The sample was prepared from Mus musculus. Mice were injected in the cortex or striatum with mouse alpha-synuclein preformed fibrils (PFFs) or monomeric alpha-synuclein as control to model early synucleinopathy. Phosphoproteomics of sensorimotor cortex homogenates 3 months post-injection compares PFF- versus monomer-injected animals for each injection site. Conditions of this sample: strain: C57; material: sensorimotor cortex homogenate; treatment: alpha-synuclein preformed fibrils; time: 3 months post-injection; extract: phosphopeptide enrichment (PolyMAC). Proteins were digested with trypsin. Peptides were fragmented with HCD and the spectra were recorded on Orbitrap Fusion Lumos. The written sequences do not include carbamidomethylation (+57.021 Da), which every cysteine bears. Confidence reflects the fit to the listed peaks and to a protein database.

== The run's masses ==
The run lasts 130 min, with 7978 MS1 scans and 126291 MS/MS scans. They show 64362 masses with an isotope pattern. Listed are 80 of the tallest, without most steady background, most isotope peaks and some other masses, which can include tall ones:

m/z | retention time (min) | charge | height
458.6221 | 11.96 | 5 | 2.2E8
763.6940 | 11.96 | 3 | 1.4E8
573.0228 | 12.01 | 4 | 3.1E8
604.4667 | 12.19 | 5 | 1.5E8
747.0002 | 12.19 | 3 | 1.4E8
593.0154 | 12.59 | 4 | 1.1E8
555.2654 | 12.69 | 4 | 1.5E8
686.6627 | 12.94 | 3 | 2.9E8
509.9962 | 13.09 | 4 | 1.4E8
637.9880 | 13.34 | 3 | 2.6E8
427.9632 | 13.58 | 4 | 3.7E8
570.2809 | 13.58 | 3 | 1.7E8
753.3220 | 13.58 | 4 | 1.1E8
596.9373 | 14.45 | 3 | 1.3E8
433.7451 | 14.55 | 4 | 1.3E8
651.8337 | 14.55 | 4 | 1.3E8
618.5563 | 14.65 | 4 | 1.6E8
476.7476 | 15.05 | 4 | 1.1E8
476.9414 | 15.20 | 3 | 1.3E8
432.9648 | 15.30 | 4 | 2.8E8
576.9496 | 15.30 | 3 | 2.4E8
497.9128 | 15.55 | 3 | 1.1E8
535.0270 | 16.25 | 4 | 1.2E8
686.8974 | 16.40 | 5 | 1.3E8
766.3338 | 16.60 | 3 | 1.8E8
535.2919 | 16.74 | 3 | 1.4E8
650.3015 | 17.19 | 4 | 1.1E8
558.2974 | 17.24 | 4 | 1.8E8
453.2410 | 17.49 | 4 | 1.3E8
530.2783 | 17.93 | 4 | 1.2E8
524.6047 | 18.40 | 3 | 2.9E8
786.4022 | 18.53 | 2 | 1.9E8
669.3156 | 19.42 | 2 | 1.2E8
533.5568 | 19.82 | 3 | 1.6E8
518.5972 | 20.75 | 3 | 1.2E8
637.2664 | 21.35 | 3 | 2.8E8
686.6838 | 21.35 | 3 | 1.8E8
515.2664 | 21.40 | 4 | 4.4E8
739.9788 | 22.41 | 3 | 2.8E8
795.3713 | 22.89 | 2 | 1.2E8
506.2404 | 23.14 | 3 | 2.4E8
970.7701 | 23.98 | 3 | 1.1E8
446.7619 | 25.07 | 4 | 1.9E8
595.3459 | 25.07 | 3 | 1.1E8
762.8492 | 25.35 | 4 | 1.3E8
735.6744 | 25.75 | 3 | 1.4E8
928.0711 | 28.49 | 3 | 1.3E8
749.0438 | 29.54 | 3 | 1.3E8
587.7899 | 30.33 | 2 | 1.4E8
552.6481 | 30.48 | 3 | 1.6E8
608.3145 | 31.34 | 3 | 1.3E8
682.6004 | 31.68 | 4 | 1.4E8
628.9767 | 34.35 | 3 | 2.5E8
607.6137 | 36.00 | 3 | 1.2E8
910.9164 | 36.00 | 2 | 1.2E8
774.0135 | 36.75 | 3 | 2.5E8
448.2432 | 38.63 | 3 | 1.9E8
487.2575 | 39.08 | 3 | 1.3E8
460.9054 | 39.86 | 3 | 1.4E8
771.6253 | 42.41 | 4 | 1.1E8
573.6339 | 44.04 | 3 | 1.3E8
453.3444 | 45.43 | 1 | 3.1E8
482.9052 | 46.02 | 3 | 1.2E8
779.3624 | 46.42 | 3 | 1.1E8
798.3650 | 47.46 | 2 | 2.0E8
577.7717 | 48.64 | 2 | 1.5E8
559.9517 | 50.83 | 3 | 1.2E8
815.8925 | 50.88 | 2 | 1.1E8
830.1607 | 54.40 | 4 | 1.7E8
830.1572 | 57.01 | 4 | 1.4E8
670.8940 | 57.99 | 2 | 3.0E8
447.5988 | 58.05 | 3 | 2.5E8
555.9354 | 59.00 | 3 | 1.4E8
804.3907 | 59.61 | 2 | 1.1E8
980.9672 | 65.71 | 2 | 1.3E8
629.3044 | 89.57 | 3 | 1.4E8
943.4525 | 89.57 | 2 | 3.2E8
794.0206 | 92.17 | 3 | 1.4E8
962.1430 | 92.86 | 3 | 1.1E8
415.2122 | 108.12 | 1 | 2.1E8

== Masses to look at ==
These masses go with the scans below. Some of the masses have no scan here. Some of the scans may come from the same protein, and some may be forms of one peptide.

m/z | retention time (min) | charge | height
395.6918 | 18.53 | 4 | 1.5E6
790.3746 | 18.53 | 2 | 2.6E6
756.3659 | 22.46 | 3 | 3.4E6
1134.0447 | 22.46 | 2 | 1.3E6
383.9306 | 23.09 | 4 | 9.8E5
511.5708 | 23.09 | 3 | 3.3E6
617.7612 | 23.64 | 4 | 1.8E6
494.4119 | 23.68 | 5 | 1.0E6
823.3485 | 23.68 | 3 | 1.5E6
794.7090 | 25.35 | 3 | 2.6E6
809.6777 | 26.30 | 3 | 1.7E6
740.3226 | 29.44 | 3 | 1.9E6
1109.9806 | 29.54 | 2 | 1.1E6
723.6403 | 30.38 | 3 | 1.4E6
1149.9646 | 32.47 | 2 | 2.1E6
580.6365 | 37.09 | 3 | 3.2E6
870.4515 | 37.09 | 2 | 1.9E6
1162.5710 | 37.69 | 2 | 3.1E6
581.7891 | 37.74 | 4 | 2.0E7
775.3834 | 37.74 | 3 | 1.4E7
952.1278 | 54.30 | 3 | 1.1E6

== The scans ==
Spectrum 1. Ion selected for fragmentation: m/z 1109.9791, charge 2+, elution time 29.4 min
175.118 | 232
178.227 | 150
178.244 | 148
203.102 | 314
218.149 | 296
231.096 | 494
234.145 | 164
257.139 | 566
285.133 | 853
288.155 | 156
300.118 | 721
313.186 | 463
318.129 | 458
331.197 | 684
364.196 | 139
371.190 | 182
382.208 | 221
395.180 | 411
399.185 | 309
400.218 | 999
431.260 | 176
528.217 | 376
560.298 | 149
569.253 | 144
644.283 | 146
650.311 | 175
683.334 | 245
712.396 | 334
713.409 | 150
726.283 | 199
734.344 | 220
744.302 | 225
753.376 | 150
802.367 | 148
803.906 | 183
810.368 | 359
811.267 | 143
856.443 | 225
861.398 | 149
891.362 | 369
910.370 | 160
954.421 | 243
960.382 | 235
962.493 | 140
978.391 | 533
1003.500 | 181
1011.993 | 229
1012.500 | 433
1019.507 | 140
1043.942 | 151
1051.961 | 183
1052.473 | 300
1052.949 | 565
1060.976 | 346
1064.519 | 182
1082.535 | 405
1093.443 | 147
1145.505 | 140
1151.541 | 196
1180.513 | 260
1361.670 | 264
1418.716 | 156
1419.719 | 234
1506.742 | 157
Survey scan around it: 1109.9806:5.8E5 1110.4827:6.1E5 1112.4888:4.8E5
Sequences that fit:
- TESVTSGPLS[+79.9663]PEGSPSKS[+79.9663]PSK - leaning, 80%
- TESVTS[+79.9663]GPLSPEGSPSKS[+79.9663]PSK - doubtful, 5%
Too few site-determining ions to place the modification firmly.
Source protein: Beta-adducin (Add2, Q9QYB8)
Annotation (first sequence):
- y4-H3PO4, 400.22
- b3-H2O, 300.12
- y3, 331.20
- b2, 231.10
- y3-H2O, 313.19
- b3, 318.13
- y11-H3PO4, 1082.54
- y7, 810.37
- precursor-H3PO4^2, 1060.98
- y7-H3PO4, 712.40
- a2, 203.10
- b4-H2O, 399.19
- y11, 1180.51
- y9, 954.42
- y9-H3PO4, 856.44
- y2, 234.15
- internal-SVT, 288.16
- b17^2, 861.40
- y16-H3PO4^2, 802.37
- b7-H2O, 644.28

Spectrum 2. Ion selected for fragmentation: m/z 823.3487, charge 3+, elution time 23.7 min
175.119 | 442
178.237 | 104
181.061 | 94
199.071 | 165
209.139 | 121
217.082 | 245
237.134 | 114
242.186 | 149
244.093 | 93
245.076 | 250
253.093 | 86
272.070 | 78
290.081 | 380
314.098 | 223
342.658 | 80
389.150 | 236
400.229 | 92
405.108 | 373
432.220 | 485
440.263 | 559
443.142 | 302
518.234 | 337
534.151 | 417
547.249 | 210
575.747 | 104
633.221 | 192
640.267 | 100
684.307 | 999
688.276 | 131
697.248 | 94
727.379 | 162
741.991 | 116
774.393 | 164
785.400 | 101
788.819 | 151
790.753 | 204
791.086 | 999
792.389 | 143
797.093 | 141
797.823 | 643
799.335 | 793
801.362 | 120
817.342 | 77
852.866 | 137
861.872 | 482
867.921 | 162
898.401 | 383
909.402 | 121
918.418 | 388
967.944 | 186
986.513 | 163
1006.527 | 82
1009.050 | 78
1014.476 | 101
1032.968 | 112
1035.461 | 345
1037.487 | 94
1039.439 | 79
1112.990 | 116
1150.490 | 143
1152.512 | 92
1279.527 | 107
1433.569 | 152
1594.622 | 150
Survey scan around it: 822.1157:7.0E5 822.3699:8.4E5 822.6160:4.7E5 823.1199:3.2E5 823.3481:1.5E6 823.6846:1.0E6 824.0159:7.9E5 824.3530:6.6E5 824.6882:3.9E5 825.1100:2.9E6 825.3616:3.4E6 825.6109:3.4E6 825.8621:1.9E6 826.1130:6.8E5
Sequences that fit:
- DECEVLKGEEEDHVDHDQER - confident, 99%
Source protein: AP-3 complex subunit delta-1 (Ap3d1, O54774)
Annotation:
- y5, 684.31
- y6, 799.34
- y13^2, 797.82
- y3, 432.22
- y14^2, 861.87
- y1, 175.12
- b4, 534.15
- y15^2, 918.42
- y7, 898.40
- internal-EC, 290.08
- b3, 405.11
- y8, 1035.46
- y8^2, 518.23
- b2, 245.08
- a2, 217.08
- internal-CEV, 389.15
- y4, 547.25
- b5, 633.22
- y16^2, 967.94
- b12, 1433.57
- y13-H2O^2, 788.82
- y13, 1594.62
- internal-LK, 242.19
- y9, 1150.49
- y14-H2O^2, 852.87
- internal-HV-CO, 209.14
- y15-H2O^2, 909.40
- y18^3, 741.99
- internal-HV, 237.13
- y10, 1279.53
- y9^2, 575.75
- y10^2, 640.27
- internal-DQ, 244.09
- internal-DH, 253.09
- y5^2, 342.66
- internal-EC-H2O, 272.07
- precursor-H2O^3, 817.34

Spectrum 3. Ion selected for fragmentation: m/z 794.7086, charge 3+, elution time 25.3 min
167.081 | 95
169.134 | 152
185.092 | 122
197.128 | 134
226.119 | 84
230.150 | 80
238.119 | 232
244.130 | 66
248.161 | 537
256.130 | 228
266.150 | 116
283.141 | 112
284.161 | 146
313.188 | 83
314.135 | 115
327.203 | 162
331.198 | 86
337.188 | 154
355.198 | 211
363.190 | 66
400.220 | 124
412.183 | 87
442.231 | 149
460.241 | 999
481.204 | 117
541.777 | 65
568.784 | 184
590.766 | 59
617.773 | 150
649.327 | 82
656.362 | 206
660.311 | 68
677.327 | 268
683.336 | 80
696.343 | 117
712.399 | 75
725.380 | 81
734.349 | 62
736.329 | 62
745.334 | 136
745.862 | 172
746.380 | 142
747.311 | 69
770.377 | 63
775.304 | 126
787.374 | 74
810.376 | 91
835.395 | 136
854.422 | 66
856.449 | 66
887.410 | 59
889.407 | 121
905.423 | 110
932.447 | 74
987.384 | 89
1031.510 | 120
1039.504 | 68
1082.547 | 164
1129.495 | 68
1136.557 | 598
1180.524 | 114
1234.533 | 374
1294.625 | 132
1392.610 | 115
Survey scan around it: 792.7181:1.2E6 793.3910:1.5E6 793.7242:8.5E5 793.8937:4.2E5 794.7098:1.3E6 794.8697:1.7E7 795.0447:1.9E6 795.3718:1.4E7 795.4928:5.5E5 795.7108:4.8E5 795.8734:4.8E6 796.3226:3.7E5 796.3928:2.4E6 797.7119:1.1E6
Sequences that fit:
- DKTESVTSGPLSPEGSPSKS[+79.9663]PSK - fairly confident, 85%
- DKTESVTSGPLSPEGSPSKSPS[+79.9663]K - doubtful, 5%
Too few site-determining ions to place the modification firmly.
Source protein: Beta-adducin (Add2, Q9QYB8)
Annotation (first sequence):
- y11-H3PO4, 1082.55
- b17^2, 835.40
- y4-H3PO4, 400.22
- y11, 1180.52
- b9, 905.42
- y7, 810.38
- y3, 331.20
- b2-H2O, 226.12
- y3-H2O, 313.19
- y7-H3PO4, 712.40
- b2, 244.13
- y9-H3PO4, 856.45
- y11-H3PO4^2, 541.78
- b15-H2O^2, 734.35
- y11^2, 590.77
- b9-H2O, 887.41

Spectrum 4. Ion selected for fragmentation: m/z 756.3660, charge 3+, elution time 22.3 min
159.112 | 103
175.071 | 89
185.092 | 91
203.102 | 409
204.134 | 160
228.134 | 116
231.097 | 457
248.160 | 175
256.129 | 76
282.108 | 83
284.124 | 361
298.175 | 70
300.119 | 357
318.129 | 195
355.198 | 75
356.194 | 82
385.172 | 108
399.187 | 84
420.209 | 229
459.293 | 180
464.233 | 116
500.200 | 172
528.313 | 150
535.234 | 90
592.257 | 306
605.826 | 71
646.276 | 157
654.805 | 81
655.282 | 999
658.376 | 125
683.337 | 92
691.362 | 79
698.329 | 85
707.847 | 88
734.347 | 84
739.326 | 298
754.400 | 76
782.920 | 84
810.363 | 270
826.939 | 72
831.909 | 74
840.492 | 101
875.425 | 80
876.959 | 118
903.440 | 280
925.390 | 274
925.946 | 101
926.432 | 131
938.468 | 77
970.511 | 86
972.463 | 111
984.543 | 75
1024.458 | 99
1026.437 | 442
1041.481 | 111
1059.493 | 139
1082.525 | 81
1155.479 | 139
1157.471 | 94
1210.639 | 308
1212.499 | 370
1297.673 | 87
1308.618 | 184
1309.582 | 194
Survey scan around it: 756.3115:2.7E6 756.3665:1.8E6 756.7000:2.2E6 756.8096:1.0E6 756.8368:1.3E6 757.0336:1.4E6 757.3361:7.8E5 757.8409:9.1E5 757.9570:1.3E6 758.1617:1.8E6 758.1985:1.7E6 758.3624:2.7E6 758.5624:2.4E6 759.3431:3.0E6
Sequences that fit:
- TESVTSGPLSPEGSPSKS[+79.9663]PSKK - fairly confident, 95%
Source protein: Beta-adducin (Add2, Q9QYB8)
Annotation:
- b2, 231.10
- a2, 203.10
- internal-PEG, 284.12
- b3-H2O, 300.12
- y12-H3PO4, 1210.64
- b3, 318.13
- y12, 1308.62
- y4, 459.29
- y5-H3PO4, 528.31
- y18-H3PO4^2, 876.96
- y18^2, 925.95
- y8-H3PO4, 840.49
- y13-H3PO4, 1297.67
- y13^2, 698.33
- b4-H2O, 399.19
- y16-H3PO4^2, 782.92
- y10, 1082.53
- y17^2, 875.43
- y8, 938.47
- y10-H3PO4, 984.54
- internal-SGPL, 355.20
- y16^2, 831.91
- y12-H3PO4^2, 605.83
- internal-PLS, 298.18

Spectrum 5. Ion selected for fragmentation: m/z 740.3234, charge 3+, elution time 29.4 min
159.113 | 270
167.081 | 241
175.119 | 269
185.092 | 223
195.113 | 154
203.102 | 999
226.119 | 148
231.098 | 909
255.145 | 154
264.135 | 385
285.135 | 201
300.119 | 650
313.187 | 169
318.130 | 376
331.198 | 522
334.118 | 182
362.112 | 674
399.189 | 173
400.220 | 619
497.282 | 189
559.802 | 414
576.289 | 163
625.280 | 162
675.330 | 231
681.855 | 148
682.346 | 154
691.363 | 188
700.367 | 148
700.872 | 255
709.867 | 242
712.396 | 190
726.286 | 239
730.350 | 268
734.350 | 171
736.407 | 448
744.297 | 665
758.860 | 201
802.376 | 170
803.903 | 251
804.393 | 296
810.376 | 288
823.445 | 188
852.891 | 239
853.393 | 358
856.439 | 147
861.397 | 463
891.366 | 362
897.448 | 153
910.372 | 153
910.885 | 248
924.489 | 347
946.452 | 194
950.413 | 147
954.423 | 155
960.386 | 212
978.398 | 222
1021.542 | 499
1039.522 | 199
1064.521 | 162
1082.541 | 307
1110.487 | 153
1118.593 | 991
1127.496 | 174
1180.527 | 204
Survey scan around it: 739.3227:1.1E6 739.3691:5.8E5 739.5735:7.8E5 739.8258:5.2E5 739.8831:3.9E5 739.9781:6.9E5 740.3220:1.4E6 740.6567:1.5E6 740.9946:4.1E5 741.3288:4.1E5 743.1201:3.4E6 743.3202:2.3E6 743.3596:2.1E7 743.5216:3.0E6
Against scan 3, the neutral mass is about 163.16 Da lighter. The peaks in common include that scan's y3, y7 and y11.
Sequences that fit:
- TESVTSGPLS[+79.9663]PEGSPSKS[+79.9663]PSK - fairly confident, 90%
- TESVTSGPLS[+79.9663]PEGSPSKSPS[+79.9663]K - doubtful, 5%
Too few site-determining ions to place the modification firmly.
Source protein: Beta-adducin (Add2, Q9QYB8)
Annotation (first sequence):
- a2, 203.10
- b2, 231.10
- b3-H2O, 300.12
- y4-H3PO4, 400.22
- y3, 331.20
- b3, 318.13
- y17-H3PO4^2 M+1, 853.39
- y11-H3PO4, 1082.54
- y7, 810.38
- y14-H3PO4^2, 730.35
- y17-H3PO4^2, 852.89
- y11, 1180.53
- y15-H3PO4^2, 758.86
- y7-H3PO4, 712.40
- b4-H2O, 399.19
- y16-H3PO4^2, 802.38
- y3-H2O, 313.19
- y12-H3PO4^2, 625.28
- y9, 954.42

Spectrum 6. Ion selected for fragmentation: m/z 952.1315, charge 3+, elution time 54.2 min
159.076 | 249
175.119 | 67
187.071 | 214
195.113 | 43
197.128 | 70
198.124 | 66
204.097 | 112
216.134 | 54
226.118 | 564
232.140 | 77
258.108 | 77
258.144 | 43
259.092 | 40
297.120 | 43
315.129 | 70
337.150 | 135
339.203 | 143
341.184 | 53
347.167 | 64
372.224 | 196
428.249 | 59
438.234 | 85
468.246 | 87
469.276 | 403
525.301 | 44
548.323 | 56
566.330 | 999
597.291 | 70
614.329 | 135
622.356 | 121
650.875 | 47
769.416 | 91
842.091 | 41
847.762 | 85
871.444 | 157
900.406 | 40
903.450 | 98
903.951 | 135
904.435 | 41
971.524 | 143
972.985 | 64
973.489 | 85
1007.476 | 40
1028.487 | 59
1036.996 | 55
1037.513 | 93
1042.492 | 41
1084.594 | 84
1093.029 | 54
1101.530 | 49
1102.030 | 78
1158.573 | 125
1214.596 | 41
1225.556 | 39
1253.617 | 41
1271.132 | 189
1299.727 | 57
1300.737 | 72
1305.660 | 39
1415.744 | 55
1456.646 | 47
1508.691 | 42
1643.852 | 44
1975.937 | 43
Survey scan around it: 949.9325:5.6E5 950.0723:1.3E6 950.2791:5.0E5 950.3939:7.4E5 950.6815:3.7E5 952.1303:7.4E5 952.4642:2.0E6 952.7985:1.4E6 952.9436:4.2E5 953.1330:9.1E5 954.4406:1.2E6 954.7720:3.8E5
Sequences that fit:
- DAQPQLEEADDDLDSKLNYKPPPQK - fairly confident, 90%
Source protein: Rho GDP-dissociation inhibitor 2 (Arhgdib, Q61599)
Annotation:
- y5, 566.33
- internal-QP, 226.12
- y4, 469.28
- a2, 159.08
- b2, 187.07
- y3, 372.22
- y8, 971.52
- y6-NH3^2, 339.20
- internal-PQLE, 468.25
- y9, 1084.59
- y19^2 M+1, 1102.03
- y11 M+1, 1300.74
- b3, 315.13
- internal-QP-CO, 198.12
- y18-NH3^2, 1028.49
- y11, 1299.73
- y18^2, 1037.00
- y19-NH3^2, 1093.03
- internal-SK, 216.13
- y19^2, 1101.53
- y2-NH3, 258.14
- b3-H2O, 297.12
- internal-PP, 195.11
- internal-EE, 259.09

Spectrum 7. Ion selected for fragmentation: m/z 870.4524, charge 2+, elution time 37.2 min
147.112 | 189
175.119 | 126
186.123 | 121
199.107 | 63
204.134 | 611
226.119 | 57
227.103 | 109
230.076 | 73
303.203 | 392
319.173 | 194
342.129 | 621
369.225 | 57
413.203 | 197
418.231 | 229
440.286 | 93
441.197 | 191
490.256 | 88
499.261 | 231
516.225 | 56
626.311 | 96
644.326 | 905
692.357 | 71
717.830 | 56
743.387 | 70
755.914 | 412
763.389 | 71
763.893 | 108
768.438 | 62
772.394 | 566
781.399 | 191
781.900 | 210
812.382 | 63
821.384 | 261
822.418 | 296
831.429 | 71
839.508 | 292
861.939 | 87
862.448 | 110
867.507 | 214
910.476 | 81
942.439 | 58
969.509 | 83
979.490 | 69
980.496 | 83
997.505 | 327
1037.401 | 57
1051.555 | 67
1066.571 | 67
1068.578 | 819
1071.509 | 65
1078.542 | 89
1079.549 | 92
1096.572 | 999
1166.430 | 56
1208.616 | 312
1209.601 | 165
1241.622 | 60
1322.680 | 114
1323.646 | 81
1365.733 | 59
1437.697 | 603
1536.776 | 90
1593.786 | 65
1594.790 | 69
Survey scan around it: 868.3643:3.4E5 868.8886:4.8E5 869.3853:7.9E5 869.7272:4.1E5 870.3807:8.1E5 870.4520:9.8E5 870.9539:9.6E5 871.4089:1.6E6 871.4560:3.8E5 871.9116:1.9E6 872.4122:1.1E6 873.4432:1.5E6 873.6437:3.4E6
Sequences that fit:
- NDIRPLSNSVPEDVGK - confident, 99%
Source protein: Small glutamine-rich tetratricopeptide repeat-containing protein beta (Sgtb, Q8VD33)
Annotation:
- b10, 1096.57
- y6, 644.33
- a10, 1068.58
- internal-PED, 342.13
- y2, 204.13
- b13, 1437.70
- y14^2, 755.91
- y3, 303.20
- b9, 997.51
- b4, 499.26
- y4, 418.23
- internal-SVPE, 413.20
- internal-VPED, 441.20
- y1, 147.11
- y2-H2O, 186.12
- b12, 1322.68
- precursor-NH3^2 M+1, 862.45
- internal-PE, 227.10
- y6-H2O, 626.31
- b10-NH3, 1079.55
- b14, 1536.78
- b9-H2O^2, 490.26
- precursor-NH3^2, 861.94
- b9-H2O M+1, 980.50
- a9, 969.51
- b8, 910.48
- b2, 230.08
- y7, 743.39
- b9-H2O, 979.49
- b15 M+1, 1594.79
- b15, 1593.79
- internal-PE-CO, 199.11
- y12, 1241.62

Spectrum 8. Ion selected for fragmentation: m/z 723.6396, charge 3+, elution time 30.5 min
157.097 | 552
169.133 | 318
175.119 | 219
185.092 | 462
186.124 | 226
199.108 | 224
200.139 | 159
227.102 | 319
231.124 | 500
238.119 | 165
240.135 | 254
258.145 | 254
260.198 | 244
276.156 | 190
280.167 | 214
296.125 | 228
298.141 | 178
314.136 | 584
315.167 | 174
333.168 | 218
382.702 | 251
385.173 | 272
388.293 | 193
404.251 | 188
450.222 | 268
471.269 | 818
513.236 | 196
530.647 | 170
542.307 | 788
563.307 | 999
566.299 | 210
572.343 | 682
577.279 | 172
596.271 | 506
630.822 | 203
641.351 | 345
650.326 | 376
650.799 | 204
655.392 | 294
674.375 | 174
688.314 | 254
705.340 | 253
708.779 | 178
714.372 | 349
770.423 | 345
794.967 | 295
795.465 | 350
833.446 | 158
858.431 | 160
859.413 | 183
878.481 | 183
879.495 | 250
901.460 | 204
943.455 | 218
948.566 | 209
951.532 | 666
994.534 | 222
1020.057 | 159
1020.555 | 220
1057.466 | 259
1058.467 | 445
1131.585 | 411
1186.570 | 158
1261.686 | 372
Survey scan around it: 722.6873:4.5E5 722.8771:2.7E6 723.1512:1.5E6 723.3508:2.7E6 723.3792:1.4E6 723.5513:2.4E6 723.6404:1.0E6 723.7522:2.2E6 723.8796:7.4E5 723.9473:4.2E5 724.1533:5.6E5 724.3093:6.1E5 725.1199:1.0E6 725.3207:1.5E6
Sequences that fit:
- RHSS[+79.9663]LPTES[+79.9663]DEDIAPAQR - tentative, 40%
- RHS[+79.9663]SLPTES[+79.9663]DEDIAPAQR - doubtful, 20%
- RHSS[+79.9663]LPT[+79.9663]ESDEDIAPAQR - doubtful, 15%
- RHS[+79.9663]SLPT[+79.9663]ESDEDIAPAQR - doubtful, 10%
Too few site-determining ions to place the modification firmly.
Source protein: AP-3 complex subunit delta-1 (Ap3d1, O54774)
Annotation (first sequence):
- b5-H3PO4, 563.31
- y4, 471.27
- y5, 542.31
- y7, 770.42
- y6, 655.39
- b4-H3PO4, 450.22
- internal-APA, 240.14
- y1, 175.12
- b2-H2O, 276.16
- b12-H3PO4^2, 708.78

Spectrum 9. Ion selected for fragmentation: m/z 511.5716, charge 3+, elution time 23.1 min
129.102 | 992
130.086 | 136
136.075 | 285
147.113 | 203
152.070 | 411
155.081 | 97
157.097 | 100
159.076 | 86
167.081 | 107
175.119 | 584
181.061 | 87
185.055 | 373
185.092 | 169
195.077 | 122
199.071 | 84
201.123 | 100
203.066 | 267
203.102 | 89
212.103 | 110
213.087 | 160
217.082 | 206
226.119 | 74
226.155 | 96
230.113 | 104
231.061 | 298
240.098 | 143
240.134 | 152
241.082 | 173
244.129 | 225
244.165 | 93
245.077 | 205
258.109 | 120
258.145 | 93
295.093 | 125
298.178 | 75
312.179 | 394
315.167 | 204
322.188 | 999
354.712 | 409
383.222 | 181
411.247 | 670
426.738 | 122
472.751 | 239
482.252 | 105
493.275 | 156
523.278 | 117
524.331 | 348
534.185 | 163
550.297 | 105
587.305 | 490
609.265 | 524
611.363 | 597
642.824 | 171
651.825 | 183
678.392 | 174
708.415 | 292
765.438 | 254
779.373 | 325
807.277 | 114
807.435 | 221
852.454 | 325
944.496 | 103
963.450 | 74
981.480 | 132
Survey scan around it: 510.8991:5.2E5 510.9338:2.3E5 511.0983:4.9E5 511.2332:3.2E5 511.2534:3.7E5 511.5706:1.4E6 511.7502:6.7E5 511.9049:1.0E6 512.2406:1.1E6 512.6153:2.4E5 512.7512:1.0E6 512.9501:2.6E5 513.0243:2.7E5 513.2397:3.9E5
Sequences that fit:
- DDEGATHEKLDFR - confident, 99%
Source protein: AP-3 complex subunit delta-1 (Ap3d1, O54774)
Annotation:
- y2, 322.19
- y1, 175.12
- y10^2, 587.31
- b2, 231.06
- a2, 203.07
- y7^2, 472.75
- y6, 807.44
- y11^2, 651.83
- y5, 678.39
- y11-H2O^2, 642.82
- internal-EGA-H2O, 240.10
- internal-EGA, 258.11
- y8^2, 523.28
- internal-GAT-H2O, 212.10
- y4, 550.30
- internal-GAT, 230.11
- y7, 944.50

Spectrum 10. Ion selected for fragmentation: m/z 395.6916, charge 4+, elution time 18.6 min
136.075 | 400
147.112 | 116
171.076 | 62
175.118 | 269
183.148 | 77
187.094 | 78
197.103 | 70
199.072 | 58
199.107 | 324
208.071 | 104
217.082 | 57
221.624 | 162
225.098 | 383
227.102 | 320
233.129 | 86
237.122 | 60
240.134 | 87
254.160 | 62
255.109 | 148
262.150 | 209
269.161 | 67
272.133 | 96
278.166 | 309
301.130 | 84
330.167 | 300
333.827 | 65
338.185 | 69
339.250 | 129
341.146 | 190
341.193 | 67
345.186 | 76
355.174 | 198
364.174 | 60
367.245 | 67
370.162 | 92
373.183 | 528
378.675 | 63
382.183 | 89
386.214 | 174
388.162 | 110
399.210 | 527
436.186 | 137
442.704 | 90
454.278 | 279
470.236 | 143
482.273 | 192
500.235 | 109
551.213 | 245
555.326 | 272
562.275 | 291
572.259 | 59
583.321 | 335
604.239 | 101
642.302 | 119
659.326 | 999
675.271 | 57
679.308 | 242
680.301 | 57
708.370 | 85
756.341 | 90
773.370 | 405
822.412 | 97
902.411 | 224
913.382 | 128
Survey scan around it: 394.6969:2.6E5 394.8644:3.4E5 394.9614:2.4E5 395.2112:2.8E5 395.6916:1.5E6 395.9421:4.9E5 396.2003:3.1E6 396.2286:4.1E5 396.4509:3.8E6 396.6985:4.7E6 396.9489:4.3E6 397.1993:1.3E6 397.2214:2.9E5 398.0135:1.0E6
Sequences that fit:
- LSHYTDAIKDCEK - fairly confident, 90%
Source protein: Small glutamine-rich tetratricopeptide repeat-containing protein beta (Sgtb, Q8VD33)
Annotation:
- Imm-Y, 136.08
- y4, 551.21
- y5, 679.31
- y3, 436.19
- y1, 147.11
- b3, 338.19
Probably mixed in: TDRPLPENPYHSR (4+, m/z 396.20): y1 175.12, b2 217.08, y2 262.15, b3 373.18, y3 399.21, b4 470.24, y4 562.28, b5 583.32, y5 659.33, y6 773.37, y7 902.41

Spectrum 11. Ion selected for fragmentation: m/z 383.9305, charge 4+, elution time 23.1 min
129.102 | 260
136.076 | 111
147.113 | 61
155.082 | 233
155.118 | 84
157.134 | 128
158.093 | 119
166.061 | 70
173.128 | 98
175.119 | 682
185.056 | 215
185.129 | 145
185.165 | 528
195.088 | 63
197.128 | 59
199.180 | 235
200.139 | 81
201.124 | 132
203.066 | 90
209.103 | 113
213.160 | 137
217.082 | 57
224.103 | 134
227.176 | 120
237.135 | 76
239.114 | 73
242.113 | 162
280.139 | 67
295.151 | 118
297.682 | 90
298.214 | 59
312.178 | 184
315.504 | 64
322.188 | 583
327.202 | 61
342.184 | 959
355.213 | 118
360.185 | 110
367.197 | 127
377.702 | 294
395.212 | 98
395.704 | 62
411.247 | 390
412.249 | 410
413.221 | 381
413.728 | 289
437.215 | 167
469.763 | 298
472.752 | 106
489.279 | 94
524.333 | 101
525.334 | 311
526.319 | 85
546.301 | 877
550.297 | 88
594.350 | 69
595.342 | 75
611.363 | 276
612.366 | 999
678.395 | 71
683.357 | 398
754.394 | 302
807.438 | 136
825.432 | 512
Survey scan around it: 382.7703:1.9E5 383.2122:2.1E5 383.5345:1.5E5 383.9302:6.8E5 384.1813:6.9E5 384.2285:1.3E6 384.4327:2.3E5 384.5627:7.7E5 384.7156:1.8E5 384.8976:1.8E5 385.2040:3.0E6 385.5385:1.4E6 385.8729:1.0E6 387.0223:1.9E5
Same neutral mass as scan 9, at another charge and at about the same time. Shared peaks include that scan's y1, y2, y4, y5, y6 and y7^2.
Sequences that fit:
- DDEGATHEKLDFR - confident, 99%
Source protein: AP-3 complex subunit delta-1 (Ap3d1, O54774)
Annotation:
- y1, 175.12
- y2, 322.19
- y3, 437.22
- y6, 807.44
- y1-NH3, 158.09
- y7^2, 472.75
- a2, 203.07
- y4, 550.30
- y5, 678.40
- y7^3, 315.50
Probably mixed in: VLIAAHGNSLR (3+, m/z 384.23): b2 213.16, y4 489.28, y5 546.30, y6 683.36, y7 754.39, y8 825.43

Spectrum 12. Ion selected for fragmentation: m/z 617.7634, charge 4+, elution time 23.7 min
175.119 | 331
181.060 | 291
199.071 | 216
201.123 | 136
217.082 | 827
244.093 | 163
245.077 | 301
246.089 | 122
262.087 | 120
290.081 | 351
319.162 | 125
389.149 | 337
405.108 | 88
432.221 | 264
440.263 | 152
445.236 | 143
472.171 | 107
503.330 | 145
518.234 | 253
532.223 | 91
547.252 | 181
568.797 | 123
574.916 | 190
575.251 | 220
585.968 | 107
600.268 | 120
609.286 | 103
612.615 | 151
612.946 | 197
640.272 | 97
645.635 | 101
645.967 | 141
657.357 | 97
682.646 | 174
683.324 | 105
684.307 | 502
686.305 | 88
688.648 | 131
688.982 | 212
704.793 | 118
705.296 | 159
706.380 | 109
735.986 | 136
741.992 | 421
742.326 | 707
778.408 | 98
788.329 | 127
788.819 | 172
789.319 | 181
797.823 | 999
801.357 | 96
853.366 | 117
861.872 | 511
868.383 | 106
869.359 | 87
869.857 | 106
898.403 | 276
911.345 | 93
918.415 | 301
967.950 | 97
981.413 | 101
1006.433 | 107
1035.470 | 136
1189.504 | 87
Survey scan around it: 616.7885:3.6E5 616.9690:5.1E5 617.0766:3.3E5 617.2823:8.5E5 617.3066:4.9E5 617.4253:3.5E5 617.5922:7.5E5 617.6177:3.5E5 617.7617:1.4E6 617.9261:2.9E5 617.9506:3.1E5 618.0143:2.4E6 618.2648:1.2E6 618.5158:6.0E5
Same neutral mass as scan 2, in a different charge state and at about the same time. Shared peaks include scan 2's y8, y8^2, y10^2, y13^2, y14^2, y15^2, y16^2 and y18^3.
Sequences that fit:
- DECEVLKGEEEDHVDHDQER - confident, 99%
Source protein: AP-3 complex subunit delta-1 (Ap3d1, O54774)
Annotation:
- y13^2, 797.82
- a2, 217.08
- y18^3 M+1, 742.33
- y14^2, 861.87
- y5, 684.31
- y18^3, 741.99
- internal-EC, 290.08
- internal-CEV, 389.15
- y1, 175.12
- y15^2, 918.42
- b2, 245.08
- y7, 898.40
- y3, 432.22
- y8^2, 518.23
- y14^3 M+1, 575.25
- y17^3 M+1, 688.98
- y15^3 M+1, 612.95
- y14^3, 574.92
- y4, 547.25
- y13-NH3^2, 789.32
- y13-H2O^2, 788.82
- internal-DQ, 244.09
- y11^2 M+1, 705.30
- y15^3, 612.62
- y16^3 M+1, 645.97
- y8, 1035.47
- y17^3, 688.65
- internal-EC-CO, 262.09
- y11^2, 704.79
- y14-NH3^2, 853.37
- y16^3, 645.64
- y16^2, 967.95
- y10^2, 640.27
- y13^3, 532.22
- b3, 405.11
- b10, 1189.50

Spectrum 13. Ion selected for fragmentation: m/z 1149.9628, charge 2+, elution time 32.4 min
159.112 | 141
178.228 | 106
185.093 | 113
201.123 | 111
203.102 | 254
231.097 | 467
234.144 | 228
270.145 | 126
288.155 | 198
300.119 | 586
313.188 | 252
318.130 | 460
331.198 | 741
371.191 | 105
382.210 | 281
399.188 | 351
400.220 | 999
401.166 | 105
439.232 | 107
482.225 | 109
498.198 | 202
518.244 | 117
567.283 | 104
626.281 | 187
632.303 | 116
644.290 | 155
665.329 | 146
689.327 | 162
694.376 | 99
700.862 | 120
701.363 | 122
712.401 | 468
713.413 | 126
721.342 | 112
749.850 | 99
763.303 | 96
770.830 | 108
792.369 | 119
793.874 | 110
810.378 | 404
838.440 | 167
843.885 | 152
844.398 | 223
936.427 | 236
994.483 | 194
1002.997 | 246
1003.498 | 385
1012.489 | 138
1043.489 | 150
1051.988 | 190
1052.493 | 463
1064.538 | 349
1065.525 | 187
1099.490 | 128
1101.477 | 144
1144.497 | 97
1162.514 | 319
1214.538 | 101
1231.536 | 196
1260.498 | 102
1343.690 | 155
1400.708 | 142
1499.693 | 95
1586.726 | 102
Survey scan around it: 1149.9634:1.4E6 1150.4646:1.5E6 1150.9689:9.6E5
Relative to scan 5, the neutral mass is about 79.96 Da heavier. Recurring here: scan 5's b2, b3, y3 and y7. Shifted by that mass: that scan's y11 to 1260.50.
Sequences that fit:
- TESVTSGPLS[+79.9663]PEGS[+79.9663]PSKS[+79.9663]PSK - leaning, 80%
- TESVTS[+79.9663]GPLSPEGS[+79.9663]PSKS[+79.9663]PSK - doubtful, 15%
Too few site-determining ions to place the modification firmly.
Source protein: Beta-adducin (Add2, Q9QYB8)
Annotation (first sequence):
- y4-H3PO4, 400.22
- y3, 331.20
- b3-H2O, 300.12
- y7-H3PO4, 712.40
- b2, 231.10
- b3, 318.13
- y7, 810.38
- b4-H2O, 399.19
- y11-H3PO4, 1162.51
- a2, 203.10
- y3-H2O, 313.19
- y9-H3PO4, 936.43
- y2, 234.14
- y4, 498.20
- internal-SVT, 288.16
- y5, 626.28
- b7-H2O, 644.29
- internal-SVT-H2O, 270.15
- y7-H2O, 792.37
- b5, 518.24
- internal-PS, 185.09
- internal-VT, 201.12
- y11, 1260.50

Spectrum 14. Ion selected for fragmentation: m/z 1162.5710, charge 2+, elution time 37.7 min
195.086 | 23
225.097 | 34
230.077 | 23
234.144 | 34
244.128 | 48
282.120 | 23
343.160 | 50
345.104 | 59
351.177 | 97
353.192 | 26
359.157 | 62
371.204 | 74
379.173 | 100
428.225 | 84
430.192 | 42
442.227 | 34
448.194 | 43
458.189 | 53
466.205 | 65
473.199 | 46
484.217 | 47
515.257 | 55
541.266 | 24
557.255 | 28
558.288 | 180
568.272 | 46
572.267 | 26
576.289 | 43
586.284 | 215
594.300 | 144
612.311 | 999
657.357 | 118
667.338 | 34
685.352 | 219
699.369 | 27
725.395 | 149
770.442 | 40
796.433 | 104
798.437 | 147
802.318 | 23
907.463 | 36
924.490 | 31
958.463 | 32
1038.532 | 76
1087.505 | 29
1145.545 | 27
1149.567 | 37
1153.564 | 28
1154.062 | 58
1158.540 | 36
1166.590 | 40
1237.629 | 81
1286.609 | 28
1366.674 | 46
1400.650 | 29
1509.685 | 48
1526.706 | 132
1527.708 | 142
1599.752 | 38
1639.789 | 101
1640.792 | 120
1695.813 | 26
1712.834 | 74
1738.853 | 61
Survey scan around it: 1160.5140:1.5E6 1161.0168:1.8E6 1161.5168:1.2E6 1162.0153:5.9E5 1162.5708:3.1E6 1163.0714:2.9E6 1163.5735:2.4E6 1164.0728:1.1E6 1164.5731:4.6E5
Sequences that fit:
- KDDGGIVICEAQNQALPSGHSK - confident, 99%
Source protein: Cell adhesion molecule 4 (Cadm4, Q8R464)
Annotation:
- y6, 612.31
- b7, 685.35
- b6, 586.28
- a6, 558.29
- y7, 725.40
- b8, 798.44
- y6-H2O, 594.30
- y14 M+1, 1527.71
- y14, 1526.71
- y15 M+1, 1640.79
- a7, 657.36
- y8, 796.43
- y15, 1639.79
- internal-PSGH, 379.17
- y4, 428.23
- y12, 1237.63
- y10, 1038.53
- y3, 371.20
- b16, 1712.83
- internal-PSGHS, 466.21
- b3, 359.16
- y16, 1738.85
- internal-DDGG, 345.10
- precursor-NH3^2, 1154.06
- y5, 515.26
- internal-DGGI, 343.16
- y14-NH3, 1509.69
- b2, 244.13
- b5, 473.20
- y13, 1366.67
- b6-H2O, 568.27
- y11, 1166.59
- a8, 770.44
- b15, 1599.75
- y11-NH3, 1149.57
- b11, 1158.54
- y9-NH3, 907.46
- internal-HS, 225.10
- b7-H2O, 667.34
- y2, 234.14
- b9, 958.46
- y9, 924.49
- b10, 1087.51
- b13, 1400.65
- b12, 1286.61
- precursor-H2O^2, 1153.56
- b16-NH3, 1695.81
- y3-H2O, 353.19
- internal-SGH, 282.12
- internal-GH, 195.09
- internal-DGG, 230.08

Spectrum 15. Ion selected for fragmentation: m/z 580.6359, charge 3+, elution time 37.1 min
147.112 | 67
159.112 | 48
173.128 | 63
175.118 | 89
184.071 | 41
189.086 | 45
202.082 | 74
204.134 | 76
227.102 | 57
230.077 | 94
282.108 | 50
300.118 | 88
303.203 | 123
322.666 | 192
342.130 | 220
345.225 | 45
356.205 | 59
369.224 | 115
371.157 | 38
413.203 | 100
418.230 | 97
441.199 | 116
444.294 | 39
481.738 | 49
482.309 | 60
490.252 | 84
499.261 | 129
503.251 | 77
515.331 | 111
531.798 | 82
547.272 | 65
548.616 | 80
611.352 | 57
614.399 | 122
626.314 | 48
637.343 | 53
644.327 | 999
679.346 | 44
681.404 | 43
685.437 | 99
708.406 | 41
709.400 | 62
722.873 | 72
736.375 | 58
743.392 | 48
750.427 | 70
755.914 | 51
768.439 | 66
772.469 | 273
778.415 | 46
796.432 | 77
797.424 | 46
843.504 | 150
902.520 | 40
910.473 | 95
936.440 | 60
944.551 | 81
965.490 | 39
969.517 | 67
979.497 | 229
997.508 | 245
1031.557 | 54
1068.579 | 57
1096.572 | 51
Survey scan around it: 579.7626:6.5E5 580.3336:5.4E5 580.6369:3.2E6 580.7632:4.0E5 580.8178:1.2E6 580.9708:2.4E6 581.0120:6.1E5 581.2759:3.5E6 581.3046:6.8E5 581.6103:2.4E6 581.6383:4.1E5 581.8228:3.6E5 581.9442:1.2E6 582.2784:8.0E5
The same neutral mass as scan 7, at another charge and at about the same time. Recurring here: that scan's b10, y1, y2, y3, y4, y6, y7 and y14^2.
Sequences that fit:
- NDIRPLSNSVPEDVGK - confident, 99%
Source protein: Small glutamine-rich tetratricopeptide repeat-containing protein beta (Sgtb, Q8VD33)
Annotation:
- y6, 644.33
- b9, 997.51
- b9-H2O, 979.50
- internal-PED, 342.13
- y6^2, 322.67
- b4, 499.26
- y3, 303.20
- internal-VPED, 441.20
- internal-SVPE, 413.20
- y4, 418.23
- b8, 910.47
- b2, 230.08
- b9-H2O^2, 490.25
- b7, 796.43
- y2, 204.13
- a2, 202.08
- y1, 147.11
- a9, 969.52
- a7, 768.44
- y5, 547.27
- b6, 709.40
- a10, 1068.58
- internal-PE, 227.10
- y14^2, 755.91
- b10, 1096.57
- y7, 743.39
- y6-H2O, 626.31
- b7-H2O, 778.42
- a6, 681.40
Probably mixed in: DTTASAVAVGLR (2+, m/z 580.82): y1 175.12, y3 345.23, y4 444.29, y5 515.33, y6 614.40, y7 685.44, y8 772.47, y9 843.50, y10 944.55

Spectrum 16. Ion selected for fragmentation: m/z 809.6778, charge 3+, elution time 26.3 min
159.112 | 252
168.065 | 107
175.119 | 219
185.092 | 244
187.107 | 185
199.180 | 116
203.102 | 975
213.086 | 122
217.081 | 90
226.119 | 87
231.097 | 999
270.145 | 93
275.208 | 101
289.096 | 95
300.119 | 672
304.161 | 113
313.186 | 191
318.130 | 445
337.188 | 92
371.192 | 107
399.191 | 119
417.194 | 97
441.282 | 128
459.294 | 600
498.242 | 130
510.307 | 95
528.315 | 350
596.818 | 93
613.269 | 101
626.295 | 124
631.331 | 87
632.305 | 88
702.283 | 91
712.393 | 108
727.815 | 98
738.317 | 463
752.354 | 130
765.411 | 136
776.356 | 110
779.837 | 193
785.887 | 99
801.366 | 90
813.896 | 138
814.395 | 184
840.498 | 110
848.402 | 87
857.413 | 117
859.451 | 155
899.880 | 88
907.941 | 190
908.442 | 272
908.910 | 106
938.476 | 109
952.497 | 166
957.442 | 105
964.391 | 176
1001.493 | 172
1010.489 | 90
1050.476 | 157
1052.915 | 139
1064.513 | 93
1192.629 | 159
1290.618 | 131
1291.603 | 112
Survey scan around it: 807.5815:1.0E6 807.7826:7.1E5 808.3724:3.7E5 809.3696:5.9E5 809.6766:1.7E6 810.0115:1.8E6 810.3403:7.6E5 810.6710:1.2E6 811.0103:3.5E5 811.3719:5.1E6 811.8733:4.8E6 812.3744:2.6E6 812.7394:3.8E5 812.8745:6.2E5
Sequences that fit:
- TESVTSGPLS[+79.9663]PEGS[+79.9663]PSKS[+79.9663]PSKK - tentative, 45%
- TESVTS[+79.9663]GPLSPEGS[+79.9663]PSKS[+79.9663]PSKK - doubtful, 25%
- TESVT[+79.9663]SGPLSPEGS[+79.9663]PSKS[+79.9663]PSKK - doubtful, 10%
- TESVTSGPLS[+79.9663]PEGS[+79.9663]PSKSPS[+79.9663]KK - doubtful, 5%
Too few site-determining ions to place the modification firmly.
Source protein: Beta-adducin (Add2, Q9QYB8), if the peptide is right
Annotation (first sequence):
- b2, 231.10
- a2, 203.10
- b3-H2O, 300.12
- y4, 459.29
- b3, 318.13
- y5-H3PO4, 528.32
- internal-SV-CO, 159.11
- internal-PS, 185.09
- internal-PSK, 313.19
- internal-SV, 187.11
- y12-H3PO4, 1290.62
- y4-H2O, 441.28
- y5, 626.30
- b2-H2O, 213.09
- b4-H2O, 399.19
- y8-H3PO4, 840.50
- y8, 938.48
- y2, 275.21
- b4, 417.19
- y10-H3PO4, 1064.51
- internal-ES, 217.08

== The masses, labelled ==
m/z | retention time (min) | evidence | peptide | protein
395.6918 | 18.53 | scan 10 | LSHYTDAIKDCEK | Sgtb
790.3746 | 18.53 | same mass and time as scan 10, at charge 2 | LSHYTDAIKDCEK | Sgtb
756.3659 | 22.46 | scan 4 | TESVTSGPLSPEGSPSKS[+79.9663]PSKK | Add2
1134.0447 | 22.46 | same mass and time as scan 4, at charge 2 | TESVTSGPLSPEGSPSKS[+79.9663]PSKK | Add2
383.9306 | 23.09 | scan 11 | DDEGATHEKLDFR | Ap3d1
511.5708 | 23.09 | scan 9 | DDEGATHEKLDFR | Ap3d1
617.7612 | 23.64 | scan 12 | DECEVLKGEEEDHVDHDQER | Ap3d1
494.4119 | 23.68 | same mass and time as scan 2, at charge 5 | DECEVLKGEEEDHVDHDQER | Ap3d1
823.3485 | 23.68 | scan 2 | DECEVLKGEEEDHVDHDQER | Ap3d1
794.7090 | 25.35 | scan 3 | DKTESVTSGPLSPEGSPSKS[+79.9663]PSK (site uncertain) | Add2
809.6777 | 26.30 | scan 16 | TESVTSGPLS[+79.9663]PEGS[+79.9663]PSKS[+79.9663]PSKK (only a guess) | Add2, if the peptide is right
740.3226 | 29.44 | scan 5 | TESVTSGPLS[+79.9663]PEGSPSKS[+79.9663]PSK (site uncertain) | Add2
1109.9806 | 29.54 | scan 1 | TESVTSGPLS[+79.9663]PEGSPSKS[+79.9663]PSK (site uncertain) | Add2
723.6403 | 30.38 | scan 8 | RHSS[+79.9663]LPTES[+79.9663]DEDIAPAQR (site uncertain) | Ap3d1
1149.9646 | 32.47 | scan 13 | TESVTSGPLS[+79.9663]PEGS[+79.9663]PSKS[+79.9663]PSK (site uncertain) | Add2
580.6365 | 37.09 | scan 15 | NDIRPLSNSVPEDVGK | Sgtb
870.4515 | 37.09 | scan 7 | NDIRPLSNSVPEDVGK | Sgtb
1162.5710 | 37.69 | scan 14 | KDDGGIVICEAQNQALPSGHSK | Cadm4
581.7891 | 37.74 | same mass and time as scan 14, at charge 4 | KDDGGIVICEAQNQALPSGHSK | Cadm4
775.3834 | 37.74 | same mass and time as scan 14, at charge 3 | KDDGGIVICEAQNQALPSGHSK | Cadm4
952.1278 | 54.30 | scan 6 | DAQPQLEEADDDLDSKLNYKPPPQK | Arhgdib

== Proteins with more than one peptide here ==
- Scans 1, 3, 4, 5 and 13: 3 peptides of Beta-adducin (Add2, Q9QYB8). These scans cover residues 681-704 of its 725 residues. Scan 16 may belong here too.
- Scans 2, 8, 9, 11 and 12: 3 peptides of AP-3 complex subunit delta-1 (Ap3d1, O54774). These scans cover residues 752-769, 896-915 and 1073-1085 of its 1199 residues.
- Scans 7, 10 and 15: 2 peptides of Small glutamine-rich tetratricopeptide repeat-containing protein beta (Sgtb, Q8VD33). These scans cover residues 69-84 and 132-144 of its 304 residues.